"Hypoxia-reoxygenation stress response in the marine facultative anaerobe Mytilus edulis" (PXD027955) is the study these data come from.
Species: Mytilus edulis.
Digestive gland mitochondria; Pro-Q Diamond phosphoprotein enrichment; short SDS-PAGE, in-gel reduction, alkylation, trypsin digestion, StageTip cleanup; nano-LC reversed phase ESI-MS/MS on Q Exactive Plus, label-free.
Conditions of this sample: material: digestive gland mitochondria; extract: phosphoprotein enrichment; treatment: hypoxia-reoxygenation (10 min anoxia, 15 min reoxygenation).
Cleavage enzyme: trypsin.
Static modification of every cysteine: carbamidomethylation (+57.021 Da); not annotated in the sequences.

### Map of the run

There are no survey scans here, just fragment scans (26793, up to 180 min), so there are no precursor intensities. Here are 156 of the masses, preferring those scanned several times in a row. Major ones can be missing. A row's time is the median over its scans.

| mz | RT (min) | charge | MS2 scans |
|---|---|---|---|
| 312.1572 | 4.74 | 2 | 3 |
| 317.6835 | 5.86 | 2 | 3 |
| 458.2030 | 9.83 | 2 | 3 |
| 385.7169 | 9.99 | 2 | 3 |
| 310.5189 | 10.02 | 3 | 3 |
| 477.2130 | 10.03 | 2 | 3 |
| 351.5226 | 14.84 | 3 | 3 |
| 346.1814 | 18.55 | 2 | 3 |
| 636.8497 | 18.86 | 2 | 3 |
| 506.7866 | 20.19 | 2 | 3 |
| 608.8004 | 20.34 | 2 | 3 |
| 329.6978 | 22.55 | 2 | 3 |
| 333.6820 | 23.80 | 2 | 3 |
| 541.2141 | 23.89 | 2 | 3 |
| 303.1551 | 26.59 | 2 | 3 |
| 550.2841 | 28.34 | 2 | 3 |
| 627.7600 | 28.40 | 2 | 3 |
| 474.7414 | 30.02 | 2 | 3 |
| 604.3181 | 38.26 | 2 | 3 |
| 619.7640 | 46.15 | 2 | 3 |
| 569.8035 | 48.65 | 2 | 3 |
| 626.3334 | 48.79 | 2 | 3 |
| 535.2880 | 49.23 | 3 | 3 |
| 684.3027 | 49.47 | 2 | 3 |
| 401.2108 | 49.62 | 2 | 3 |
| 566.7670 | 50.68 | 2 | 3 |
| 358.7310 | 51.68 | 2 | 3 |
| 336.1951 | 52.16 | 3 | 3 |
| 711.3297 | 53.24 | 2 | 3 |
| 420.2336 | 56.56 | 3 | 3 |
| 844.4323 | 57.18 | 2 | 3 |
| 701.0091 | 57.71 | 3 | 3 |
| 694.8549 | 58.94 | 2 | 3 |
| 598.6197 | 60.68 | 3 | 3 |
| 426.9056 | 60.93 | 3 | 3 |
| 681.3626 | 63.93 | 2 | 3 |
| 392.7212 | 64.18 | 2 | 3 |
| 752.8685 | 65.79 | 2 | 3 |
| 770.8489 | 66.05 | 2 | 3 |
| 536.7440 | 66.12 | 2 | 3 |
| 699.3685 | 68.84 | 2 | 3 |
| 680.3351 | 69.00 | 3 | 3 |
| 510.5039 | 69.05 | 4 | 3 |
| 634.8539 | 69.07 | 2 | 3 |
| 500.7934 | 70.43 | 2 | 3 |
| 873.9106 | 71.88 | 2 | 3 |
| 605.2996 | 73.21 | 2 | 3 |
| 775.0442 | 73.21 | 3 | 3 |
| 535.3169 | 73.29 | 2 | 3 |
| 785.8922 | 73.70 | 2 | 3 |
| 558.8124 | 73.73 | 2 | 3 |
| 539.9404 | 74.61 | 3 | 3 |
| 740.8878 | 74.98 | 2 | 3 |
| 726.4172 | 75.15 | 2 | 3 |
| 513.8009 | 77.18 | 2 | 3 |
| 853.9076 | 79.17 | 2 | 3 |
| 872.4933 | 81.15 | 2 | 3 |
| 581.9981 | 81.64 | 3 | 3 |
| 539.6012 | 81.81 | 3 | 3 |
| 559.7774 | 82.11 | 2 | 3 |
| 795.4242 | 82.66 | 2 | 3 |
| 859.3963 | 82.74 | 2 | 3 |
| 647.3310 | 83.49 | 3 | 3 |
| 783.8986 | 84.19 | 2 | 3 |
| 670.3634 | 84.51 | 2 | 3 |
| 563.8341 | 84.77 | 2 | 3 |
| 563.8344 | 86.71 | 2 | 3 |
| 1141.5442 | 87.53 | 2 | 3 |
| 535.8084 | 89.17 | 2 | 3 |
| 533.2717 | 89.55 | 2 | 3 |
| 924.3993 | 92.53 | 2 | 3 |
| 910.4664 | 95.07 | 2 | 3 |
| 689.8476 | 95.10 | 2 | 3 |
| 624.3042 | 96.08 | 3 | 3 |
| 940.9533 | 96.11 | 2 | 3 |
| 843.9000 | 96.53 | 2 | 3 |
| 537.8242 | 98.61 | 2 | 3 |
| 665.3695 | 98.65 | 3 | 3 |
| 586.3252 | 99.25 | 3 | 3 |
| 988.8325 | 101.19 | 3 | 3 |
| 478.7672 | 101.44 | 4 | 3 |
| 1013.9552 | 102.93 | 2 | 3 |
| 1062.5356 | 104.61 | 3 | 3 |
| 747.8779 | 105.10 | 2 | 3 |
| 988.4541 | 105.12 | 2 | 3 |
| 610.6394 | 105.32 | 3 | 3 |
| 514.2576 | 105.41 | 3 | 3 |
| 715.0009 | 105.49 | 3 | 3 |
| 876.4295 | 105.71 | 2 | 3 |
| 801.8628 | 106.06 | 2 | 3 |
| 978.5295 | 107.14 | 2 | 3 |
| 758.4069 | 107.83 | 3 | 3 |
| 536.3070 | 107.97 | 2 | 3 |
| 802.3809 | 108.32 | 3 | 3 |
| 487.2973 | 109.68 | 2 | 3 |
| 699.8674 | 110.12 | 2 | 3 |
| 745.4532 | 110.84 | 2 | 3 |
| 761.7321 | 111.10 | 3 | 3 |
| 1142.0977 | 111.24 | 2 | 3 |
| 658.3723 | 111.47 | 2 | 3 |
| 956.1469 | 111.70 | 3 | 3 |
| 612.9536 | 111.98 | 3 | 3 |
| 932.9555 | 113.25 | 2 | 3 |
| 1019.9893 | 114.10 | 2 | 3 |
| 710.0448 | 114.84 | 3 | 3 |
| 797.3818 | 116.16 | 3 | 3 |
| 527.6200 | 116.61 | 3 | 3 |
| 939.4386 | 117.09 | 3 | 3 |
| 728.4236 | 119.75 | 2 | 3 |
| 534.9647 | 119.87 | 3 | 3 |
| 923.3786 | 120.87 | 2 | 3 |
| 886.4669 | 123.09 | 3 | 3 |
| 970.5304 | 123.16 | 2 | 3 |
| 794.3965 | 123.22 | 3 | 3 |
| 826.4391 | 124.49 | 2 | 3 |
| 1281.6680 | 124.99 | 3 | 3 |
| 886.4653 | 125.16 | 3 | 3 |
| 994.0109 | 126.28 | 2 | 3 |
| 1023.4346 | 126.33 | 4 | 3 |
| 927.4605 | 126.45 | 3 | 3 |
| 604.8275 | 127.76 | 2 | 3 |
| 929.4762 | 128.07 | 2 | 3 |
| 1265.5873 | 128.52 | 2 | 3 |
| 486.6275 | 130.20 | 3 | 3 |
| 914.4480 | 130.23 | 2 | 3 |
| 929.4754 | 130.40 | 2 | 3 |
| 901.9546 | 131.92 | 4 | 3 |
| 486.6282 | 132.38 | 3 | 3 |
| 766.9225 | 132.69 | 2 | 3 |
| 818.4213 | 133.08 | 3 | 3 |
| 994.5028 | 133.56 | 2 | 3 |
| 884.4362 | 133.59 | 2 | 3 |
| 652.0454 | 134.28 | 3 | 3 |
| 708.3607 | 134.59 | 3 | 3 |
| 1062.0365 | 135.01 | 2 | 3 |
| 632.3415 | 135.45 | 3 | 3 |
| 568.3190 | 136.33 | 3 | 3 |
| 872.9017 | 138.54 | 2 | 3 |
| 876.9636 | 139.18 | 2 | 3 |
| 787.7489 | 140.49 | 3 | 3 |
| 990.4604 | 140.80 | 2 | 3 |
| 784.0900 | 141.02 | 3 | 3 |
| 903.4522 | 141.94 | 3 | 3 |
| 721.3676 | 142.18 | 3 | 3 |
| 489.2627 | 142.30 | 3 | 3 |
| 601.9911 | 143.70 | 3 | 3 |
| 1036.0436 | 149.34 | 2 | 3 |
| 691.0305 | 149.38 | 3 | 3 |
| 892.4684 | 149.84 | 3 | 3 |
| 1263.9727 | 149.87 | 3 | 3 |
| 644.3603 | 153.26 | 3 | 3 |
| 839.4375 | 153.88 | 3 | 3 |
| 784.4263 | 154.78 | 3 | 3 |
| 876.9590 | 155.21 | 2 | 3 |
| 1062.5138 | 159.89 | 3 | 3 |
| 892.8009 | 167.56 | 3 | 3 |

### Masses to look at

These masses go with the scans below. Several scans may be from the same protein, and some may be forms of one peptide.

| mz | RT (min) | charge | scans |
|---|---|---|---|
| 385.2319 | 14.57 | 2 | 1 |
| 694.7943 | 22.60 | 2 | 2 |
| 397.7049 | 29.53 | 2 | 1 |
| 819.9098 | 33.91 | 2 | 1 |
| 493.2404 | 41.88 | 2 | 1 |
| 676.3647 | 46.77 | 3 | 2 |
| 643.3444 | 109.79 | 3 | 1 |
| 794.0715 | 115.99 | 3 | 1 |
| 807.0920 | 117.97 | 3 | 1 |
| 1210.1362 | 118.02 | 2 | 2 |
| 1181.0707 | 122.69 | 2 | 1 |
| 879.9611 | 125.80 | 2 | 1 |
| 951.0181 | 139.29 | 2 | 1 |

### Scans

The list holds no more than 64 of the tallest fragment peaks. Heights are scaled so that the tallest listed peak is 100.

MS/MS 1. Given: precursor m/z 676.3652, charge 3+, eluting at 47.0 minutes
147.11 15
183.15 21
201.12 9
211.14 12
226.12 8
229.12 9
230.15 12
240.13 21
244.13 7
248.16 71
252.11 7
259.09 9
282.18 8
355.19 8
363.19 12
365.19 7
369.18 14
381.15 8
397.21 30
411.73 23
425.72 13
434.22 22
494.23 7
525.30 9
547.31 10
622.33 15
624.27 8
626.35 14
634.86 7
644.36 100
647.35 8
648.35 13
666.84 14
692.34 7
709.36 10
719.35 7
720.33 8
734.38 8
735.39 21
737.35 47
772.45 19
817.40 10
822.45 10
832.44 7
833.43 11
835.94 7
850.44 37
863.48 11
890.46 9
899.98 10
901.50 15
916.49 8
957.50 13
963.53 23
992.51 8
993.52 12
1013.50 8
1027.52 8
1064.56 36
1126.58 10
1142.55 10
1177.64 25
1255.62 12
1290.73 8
Ions assigned: nothing assigned
Rank 1: unassigned

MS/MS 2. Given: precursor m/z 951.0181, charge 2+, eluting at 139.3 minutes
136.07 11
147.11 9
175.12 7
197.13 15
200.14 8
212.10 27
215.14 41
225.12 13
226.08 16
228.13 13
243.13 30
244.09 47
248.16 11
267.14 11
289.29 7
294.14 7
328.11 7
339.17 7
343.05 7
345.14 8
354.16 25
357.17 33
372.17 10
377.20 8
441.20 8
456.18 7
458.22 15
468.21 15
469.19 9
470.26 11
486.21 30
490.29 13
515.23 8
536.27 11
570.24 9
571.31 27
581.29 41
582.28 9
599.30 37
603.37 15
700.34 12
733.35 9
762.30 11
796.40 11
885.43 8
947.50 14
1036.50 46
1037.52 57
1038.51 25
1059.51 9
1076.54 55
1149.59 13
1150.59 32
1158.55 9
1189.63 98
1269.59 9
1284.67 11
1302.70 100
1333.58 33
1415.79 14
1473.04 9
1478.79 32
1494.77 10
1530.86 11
Ions assigned: 147.11: y1, 200.14: internal NI-CO, 215.14: a2, 225.12: b2-H2O, 226.08: internal EN-H2O, 228.13: internal NI, 243.13: b2, 244.09: internal EN, 248.16: y2, 339.17: internal LEN-H2O, 345.14: internal ENT, 354.16: b3-H2O, 357.17: internal LEN, 372.17: b3, 377.20: y3, 458.22: a4, 468.21: b4-H2O, 469.19: b4-NH3, 470.26: internal LENI, 486.21: b4, 490.29: y4, 571.31: a5, 581.29: b5-H2O, 599.30: b5, 603.37: y5, 947.50: y8, 1059.51: y9-NH3, 1076.54: y9, 1189.63: y10, 1302.70: y11, 1415.79: y12
Rank 1: ELENIILENTELLETK 0.90

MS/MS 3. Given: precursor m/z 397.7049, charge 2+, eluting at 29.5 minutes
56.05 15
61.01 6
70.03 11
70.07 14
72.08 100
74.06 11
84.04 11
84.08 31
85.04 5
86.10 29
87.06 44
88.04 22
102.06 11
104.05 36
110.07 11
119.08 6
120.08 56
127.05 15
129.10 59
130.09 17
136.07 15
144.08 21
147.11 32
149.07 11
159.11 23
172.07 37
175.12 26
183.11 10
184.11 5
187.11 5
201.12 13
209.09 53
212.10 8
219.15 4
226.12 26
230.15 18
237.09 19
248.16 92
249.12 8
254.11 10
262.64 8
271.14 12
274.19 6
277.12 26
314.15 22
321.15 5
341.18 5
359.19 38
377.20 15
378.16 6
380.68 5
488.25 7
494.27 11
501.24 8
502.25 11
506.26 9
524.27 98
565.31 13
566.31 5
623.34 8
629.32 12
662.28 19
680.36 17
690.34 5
Ions assigned: 72.08: Imm-V, 74.06: Imm-T, 84.04: Imm-E-H2O, 84.08: Imm-K-NH3, 87.06: a1, 102.06: Imm-E, 120.08: Imm-F, 129.10: y1-H2O, 130.09: y1-NH3, 144.08: a2, 147.11: y1, 172.07: b2, 230.15: y2-H2O, 248.16: y2, 249.12: internal FE-CO, 254.11: b3-NH3, 262.64: y4++, 271.14: b3, 277.12: internal FE, 359.19: y3-H2O, 377.20: y3, 378.16: internal FET, 506.26: y4-H2O, 524.27: y4, 623.34: y5, 680.36: y6
Rank 1: NGVFETK 0.99

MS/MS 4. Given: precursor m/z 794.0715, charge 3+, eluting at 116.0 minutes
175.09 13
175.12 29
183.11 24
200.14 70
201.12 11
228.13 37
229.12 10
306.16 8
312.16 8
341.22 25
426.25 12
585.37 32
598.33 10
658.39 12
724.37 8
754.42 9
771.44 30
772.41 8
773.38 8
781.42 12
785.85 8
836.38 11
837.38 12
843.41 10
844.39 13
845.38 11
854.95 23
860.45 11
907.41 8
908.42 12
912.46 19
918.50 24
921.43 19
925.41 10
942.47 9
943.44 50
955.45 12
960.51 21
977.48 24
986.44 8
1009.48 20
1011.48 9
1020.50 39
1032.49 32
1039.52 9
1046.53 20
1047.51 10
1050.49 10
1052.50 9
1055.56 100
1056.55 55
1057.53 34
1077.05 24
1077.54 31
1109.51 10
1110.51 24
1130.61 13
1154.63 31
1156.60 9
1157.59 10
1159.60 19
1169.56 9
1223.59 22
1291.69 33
Ions assigned: 175.12: y1, 183.11: internal LS-H2O, 200.14: a2, 201.12: internal LS, 228.13: b2, 341.22: b3, 585.37: y5, 771.44: y7, 772.41: y14-H2O++, 781.42: y14++, 854.95: y15++, 912.46: y16++, 918.50: y8, 1011.48: y18-H2O++, 1020.50: y18++, 1055.56: y9, 1077.05: y19++, 1154.63: y10, 1291.69: y11
Rank 1: NLLSEDFGNVHVHFGEPLSIR 0.99

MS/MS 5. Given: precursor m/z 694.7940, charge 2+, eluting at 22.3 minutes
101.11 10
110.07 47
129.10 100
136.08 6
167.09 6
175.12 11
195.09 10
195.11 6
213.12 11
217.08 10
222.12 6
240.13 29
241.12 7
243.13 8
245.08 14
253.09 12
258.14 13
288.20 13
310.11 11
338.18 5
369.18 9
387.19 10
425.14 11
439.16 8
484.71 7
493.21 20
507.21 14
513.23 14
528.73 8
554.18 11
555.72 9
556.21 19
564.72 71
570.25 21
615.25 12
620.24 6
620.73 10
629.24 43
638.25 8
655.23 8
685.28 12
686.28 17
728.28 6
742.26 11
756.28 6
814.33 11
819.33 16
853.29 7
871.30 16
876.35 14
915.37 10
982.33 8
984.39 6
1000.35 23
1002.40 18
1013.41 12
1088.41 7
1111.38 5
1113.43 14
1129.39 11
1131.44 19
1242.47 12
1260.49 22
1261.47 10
Ions assigned: 101.11: a1, 110.07: Imm-H, 167.09: internal GH-CO, 195.09: internal GH, 217.08: internal ES, 240.13: b2-H2O, 241.12: b2-NH3, 243.13: y2-H2O, 245.08: internal ED, 253.09: internal HD, 258.14: b2, 310.11: internal DGH, 369.18: b3-H2O, 387.19: b3, 425.14: internal DGHD, 439.16: internal EDGH, 507.21: b9++, 513.23: y4, 555.72: b10-H2O++, 556.21: b10-NH3++, 564.72: b10++, 570.25: y5, 620.24: b11-H2O++, 620.73: b11-NH3++, 629.24: b11++, 685.28: y6, 686.28: prec-NH3++, 814.33: y7, 819.33: b7, 876.35: b8, 915.37: y8, 984.39: y9-H2O, 1002.40: y9, 1013.41: b9, 1113.43: y10-H2O, 1131.44: y10, 1242.47: y11-H2O, 1260.49: y11
Rank 1: KEESTEDGHDEL 0.75

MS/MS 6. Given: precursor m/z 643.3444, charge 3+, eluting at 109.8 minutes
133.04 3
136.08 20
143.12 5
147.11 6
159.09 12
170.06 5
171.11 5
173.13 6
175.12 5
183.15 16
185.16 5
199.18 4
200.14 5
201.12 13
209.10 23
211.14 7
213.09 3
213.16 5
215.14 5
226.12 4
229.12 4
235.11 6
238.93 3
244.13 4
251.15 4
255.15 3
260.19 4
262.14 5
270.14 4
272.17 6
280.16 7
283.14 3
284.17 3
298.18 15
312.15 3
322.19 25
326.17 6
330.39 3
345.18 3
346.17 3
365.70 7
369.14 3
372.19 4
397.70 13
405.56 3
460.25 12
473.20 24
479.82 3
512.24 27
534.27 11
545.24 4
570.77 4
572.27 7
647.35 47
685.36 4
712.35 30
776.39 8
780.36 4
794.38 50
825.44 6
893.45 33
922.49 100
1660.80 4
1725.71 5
Ions assigned: 136.08: Imm-Y, 147.11: y1, 173.13: internal IS-CO, 183.15: internal IP-CO, 185.16: internal VI-CO, 201.12: internal IS, 209.10: b2, 211.14: internal IP, 213.09: internal PD, 213.16: internal VI, 229.12: internal DI, 244.13: y2-H2O, 251.15: internal HI, 262.14: y2, 280.16: internal PIS-H2O, 298.18: internal PIS, 322.19: b3, 326.17: internal IPD, 397.70: b7++, 473.20: internal PDIM[Oxidation], 512.24: y4, 534.27: b5, 572.27: internal PDIM[Oxidation]V, 647.35: b6, 685.36: internal PDIM[Oxidation]VI, 712.35: y6, 794.38: b7, 825.44: y7, 893.45: b8, 922.49: y8
Rank 1: AHIPDIM[Oxidation]VIPISISYDK 0.99

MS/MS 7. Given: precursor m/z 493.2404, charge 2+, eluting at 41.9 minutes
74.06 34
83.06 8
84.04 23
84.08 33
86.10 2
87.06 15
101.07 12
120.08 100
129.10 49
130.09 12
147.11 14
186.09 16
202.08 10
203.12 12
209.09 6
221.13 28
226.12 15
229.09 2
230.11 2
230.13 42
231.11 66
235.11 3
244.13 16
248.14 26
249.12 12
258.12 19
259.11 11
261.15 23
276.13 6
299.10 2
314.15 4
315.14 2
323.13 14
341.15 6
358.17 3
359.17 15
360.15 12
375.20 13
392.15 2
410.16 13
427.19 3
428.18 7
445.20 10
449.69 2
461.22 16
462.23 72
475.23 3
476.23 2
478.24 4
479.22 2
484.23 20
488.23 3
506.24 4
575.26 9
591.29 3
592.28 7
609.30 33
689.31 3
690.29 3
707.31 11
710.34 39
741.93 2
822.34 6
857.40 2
Ions assigned: 74.06: Imm-T, 84.04: Imm-Q-NH3, 84.08: Imm-K-NH3, 87.06: Imm-N, 101.07: a1, 120.08: Imm-F, 129.10: y1-H2O, 130.09: y1-NH3, 147.11: y1, 202.08: internal SN, 221.13: internal FT-CO, 229.09: internal NN, 231.11: internal FT-H2O, 235.11: internal FS, 244.13: y2-NH3, 248.14: a2, 249.12: internal FT, 258.12: b2-H2O, 259.11: b2-NH3, 261.15: y2, 276.13: b2, 358.17: y3-NH3, 359.17: b3-H2O, 360.15: b3-NH3, 375.20: y3, 445.20: y4-NH3, 462.23: y4, 484.23: prec-H2O++, 506.24: b4-H2O, 591.29: y5-H2O, 592.28: y5-NH3, 609.30: y5, 707.31: b6-H2O, 710.34: y6, 822.34: b7-NH3
Rank 1: QFTFSNNK 0.99

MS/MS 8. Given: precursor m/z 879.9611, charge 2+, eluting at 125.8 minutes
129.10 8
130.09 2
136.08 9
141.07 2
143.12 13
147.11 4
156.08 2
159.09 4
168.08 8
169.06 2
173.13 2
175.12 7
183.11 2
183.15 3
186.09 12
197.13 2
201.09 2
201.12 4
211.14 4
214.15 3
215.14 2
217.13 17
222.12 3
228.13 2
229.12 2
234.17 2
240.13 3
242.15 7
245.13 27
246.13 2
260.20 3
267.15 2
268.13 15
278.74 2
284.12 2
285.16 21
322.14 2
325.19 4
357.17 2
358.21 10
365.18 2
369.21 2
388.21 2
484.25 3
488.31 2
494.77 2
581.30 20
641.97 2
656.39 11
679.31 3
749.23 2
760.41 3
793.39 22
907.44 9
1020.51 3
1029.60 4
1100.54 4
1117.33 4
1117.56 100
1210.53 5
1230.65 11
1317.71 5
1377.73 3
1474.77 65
Ions assigned: 168.08: b2-H2O, 169.06: b2-NH3, 175.12: y1, 183.15: internal LP-CO, 186.09: b2, 197.13: internal VP, 211.14: internal LP, 217.13: internal PF-CO, 228.13: internal LN, 245.13: internal PF, 267.15: b3-H2O, 268.13: b3-NH3, 285.16: b3, 325.19: internal PLN, 358.21: internal PFL, 365.18: b4-NH3, 581.30: y5, 793.39: y7, 1020.51: y9, 1100.54: y10-NH3, 1117.56: y10, 1230.65: y11, 1474.77: y13
Rank 1: QGVPFLPLNPDFSATR 0.99

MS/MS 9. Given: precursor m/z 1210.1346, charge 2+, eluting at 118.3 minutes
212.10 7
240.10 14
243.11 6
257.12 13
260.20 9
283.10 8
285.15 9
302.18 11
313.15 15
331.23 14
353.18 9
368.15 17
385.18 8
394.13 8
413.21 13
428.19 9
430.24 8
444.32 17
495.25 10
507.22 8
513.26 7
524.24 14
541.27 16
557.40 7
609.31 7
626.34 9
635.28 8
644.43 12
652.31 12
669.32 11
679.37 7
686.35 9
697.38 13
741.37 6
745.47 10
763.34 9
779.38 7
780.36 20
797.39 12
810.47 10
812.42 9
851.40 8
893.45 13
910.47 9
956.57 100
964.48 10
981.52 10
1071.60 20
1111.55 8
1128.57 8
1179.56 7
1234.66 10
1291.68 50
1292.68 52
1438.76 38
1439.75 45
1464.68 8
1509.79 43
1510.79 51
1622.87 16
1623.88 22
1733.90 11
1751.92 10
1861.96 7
Ions assigned: 212.10: internal PN, 243.11: internal NQ, 257.12: internal QQ, 260.20: y2, 285.15: b3, 313.15: internal PNT, 331.23: y3, 385.18: internal QQQ, 413.21: b4, 428.19: internal GNQQ, 444.32: y4, 513.26: internal PNTSL, 524.24: b5-NH3, 541.27: b5, 557.40: y5, 609.31: y11-NH3++, 626.34: internal PNTSLL, 644.43: y6, 652.31: b6-NH3, 669.32: b6, 745.47: y7, 779.38: b7-H2O, 780.36: b7-NH3, 797.39: b7, 893.45: b8-NH3, 910.47: b8, 956.57: y9, 964.48: b9-NH3, 981.52: b9, 1071.60: y10, 1111.55: b10-NH3, 1128.57: b10, 1234.66: y11, 1291.68: y12, 1292.68: y12 iso1, 1438.76: y13, 1439.75: y13 iso1, 1509.79: y14, 1510.79: y14 iso1, 1622.87: y15, 1623.88: y15 iso1, 1733.90: y16-NH3, 1861.96: y17-NH3
Rank 1: IGNQQQQLAFGYDPNTSLLAIK 0.99

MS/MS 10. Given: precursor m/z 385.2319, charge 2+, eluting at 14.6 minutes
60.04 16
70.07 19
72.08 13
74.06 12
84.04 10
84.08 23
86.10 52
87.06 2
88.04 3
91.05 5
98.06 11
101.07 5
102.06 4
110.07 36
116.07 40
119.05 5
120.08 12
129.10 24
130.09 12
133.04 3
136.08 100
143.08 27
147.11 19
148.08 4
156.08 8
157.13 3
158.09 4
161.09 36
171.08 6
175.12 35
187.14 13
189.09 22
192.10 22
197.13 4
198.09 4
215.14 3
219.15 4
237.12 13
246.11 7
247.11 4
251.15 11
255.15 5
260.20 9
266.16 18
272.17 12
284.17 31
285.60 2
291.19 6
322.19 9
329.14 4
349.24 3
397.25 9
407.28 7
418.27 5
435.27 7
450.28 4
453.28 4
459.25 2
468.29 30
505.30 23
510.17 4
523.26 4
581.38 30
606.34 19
Ions assigned: 60.04: a1, 74.06: Imm-T, 84.08: Imm-K-NH3, 86.10: Imm-L/I, 110.07: Imm-H, 129.10: y1-H2O, 130.09: y1-NH3, 147.11: y1, 161.09: a2, 171.08: b2-H2O, 189.09: b2, 266.16: y2-H2O, 284.17: y2, 291.19: y5++, 322.19: internal ALH, 397.25: y3, 435.27: internal LALH, 450.28: y4-H2O, 468.29: y4, 581.38: y5
Rank 1: STLALHK 0.99

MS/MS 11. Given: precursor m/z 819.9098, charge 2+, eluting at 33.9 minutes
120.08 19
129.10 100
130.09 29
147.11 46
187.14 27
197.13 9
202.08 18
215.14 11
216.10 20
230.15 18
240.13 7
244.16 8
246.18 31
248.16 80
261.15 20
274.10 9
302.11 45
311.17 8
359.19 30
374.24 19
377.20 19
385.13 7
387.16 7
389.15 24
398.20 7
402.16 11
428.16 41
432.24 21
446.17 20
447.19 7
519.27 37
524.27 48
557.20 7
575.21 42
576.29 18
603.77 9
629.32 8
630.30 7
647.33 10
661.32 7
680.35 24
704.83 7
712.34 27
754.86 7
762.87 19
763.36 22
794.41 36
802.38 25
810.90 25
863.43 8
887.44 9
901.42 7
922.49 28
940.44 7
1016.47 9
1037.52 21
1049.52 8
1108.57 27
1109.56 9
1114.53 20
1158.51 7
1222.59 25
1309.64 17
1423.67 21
Ions assigned: 120.08: Imm-F, 129.10: y1-H2O, 130.09: y1-NH3, 147.11: y1, 187.14: a2, 197.13: b2-H2O, 202.08: internal NS, 215.14: b2, 216.10: internal TN, 230.15: y2-H2O, 248.16: y2, 311.17: b3-H2O, 359.19: y3-H2O, 377.20: y3, 387.16: internal NSNA, 398.20: b4-H2O, 519.27: y9++, 524.27: y4, 680.35: y6, 712.34: y13++, 762.87: y14++, 794.41: y7, 810.90: prec-NH3++, 922.49: y8, 940.44: b9-H2O, 1037.52: y9, 1108.57: y10, 1114.53: b11, 1222.59: y11, 1309.64: y12, 1423.67: y13
Rank 1: LTNSNADKNGVFETK with an M+1 precursor 0.99

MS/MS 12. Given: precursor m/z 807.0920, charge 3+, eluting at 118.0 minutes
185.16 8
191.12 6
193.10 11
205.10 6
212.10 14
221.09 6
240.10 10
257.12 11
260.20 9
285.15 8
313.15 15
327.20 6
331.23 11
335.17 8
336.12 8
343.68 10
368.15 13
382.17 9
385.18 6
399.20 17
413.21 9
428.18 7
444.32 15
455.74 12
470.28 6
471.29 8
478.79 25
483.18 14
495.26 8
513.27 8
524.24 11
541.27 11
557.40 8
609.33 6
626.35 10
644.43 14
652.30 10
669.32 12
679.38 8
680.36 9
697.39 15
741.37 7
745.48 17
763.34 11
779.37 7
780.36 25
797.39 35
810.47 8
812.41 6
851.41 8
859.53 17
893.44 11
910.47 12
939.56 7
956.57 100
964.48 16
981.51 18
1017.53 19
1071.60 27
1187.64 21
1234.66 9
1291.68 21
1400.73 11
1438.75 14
The same neutral mass as scan 9, in a different charge state and at about the same time. Recurring here: that scan's y5, y6, y7, y9, y10, y11, y12 and y13.
Ions assigned: 193.10: internal GY-CO, 205.10: internal FG, 212.10: internal PN, 221.09: internal GY, 257.12: internal QQ, 260.20: y2, 285.15: b3, 313.15: internal PNT, 331.23: y3, 336.12: internal GYD, 385.18: internal QQQ, 413.21: b4, 444.32: y4, 470.28: y9-NH3++, 478.79: y9++, 483.18: internal FGYD, 513.27: internal PNTSL, 524.24: b5-NH3, 541.27: b5, 557.40: y5, 609.33: y11-NH3++, 626.35: internal PNTSLL, 644.43: y6, 652.30: b6-NH3, 669.32: b6, 745.48: y7, 779.37: b7-H2O, 780.36: b7-NH3, 797.39: b7, 859.53: y8, 893.44: b8-NH3, 910.47: b8, 956.57: y9, 964.48: b9-NH3, 981.51: b9, 1071.60: y10, 1234.66: y11, 1291.68: y12, 1438.75: y13
Rank 1: IGNQQQQLAFGYDPNTSLLAIK 0.99

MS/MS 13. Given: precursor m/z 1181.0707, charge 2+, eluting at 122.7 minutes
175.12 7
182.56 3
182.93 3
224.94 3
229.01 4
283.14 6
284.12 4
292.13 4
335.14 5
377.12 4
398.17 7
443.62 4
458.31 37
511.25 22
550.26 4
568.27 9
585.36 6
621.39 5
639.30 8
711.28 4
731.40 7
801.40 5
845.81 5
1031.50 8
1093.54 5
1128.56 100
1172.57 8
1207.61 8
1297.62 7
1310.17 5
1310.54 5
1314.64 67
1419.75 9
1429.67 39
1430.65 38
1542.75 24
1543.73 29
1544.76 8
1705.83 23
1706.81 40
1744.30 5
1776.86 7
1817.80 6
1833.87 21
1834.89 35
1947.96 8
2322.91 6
Ions assigned: 175.12: y1, 283.14: b3-H2O, 284.12: b3-NH3, 292.13: internal GAY, 398.17: b4-NH3, 458.31: y4, 511.25: b5-NH3, 568.27: b6-NH3, 639.30: b7-NH3, 731.40: y7, 1031.50: y10, 1128.56: y11, 1172.57: prec-NH3++, 1297.62: y12-NH3, 1314.64: y12, 1429.67: y13, 1542.75: y14, 1705.83: y15, 1776.86: y16, 1833.87: y17
Rank 1: QATNLGAYIDWPGNESADAVLR 0.90

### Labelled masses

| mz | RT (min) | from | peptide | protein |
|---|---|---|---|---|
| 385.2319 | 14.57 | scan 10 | STLALHK | GNPAT (A0A8S3Q2U0) |
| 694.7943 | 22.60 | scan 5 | KEESTEDGHDEL (uncertain) | - |
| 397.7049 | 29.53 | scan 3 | NGVFETK | Glucosidase II subunit alpha (A0A8S3QER1) |
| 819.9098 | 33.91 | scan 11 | LTNSNADKNGVFETK with an M+1 precursor | Glucosidase II subunit alpha (A0A8S3QER1) |
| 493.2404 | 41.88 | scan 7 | QFTFSNNK | Glucosidase II subunit alpha (A0A8S3QER1) |
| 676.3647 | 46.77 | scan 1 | no label | - |
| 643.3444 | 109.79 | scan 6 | AHIPDIM[Oxidation]VIPISISYDK | GNPAT (A0A8S3Q2U0) |
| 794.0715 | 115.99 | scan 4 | NLLSEDFGNVHVHFGEPLSIR | GNPAT (A0A8S3Q2U0) |
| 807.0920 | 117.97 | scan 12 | IGNQQQQLAFGYDPNTSLLAIK | Glucosidase II subunit alpha (A0A8S3QER1) |
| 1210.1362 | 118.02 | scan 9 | IGNQQQQLAFGYDPNTSLLAIK | Glucosidase II subunit alpha (A0A8S3QER1) |
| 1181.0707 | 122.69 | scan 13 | QATNLGAYIDWPGNESADAVLR | GNPAT (A0A8S3Q2U0) |
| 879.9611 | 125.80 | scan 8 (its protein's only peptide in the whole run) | QGVPFLPLNPDFSATR | GIT2 (A0A8S3TUU6) (rests on one peptide) |
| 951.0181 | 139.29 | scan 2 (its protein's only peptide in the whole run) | ELENIILENTELLETK | SPAG9 (A0A8S3R9W6) (rests on one peptide) |

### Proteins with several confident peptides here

- Scans 3, 7, 9, 11 and 12: 4 peptides of Glucosidase II subunit alpha (MEDL_10364, A0A8S3QER1). These scans cover residues 823-845 and 867-888 of its 903 residues.
- Scans 4, 6, 10 and 13: 4 peptides of GNPAT (MEDL_4526, A0A8S3Q2U0). These scans cover residues 261-277, 306-326 and 405-433 of its 583 residues.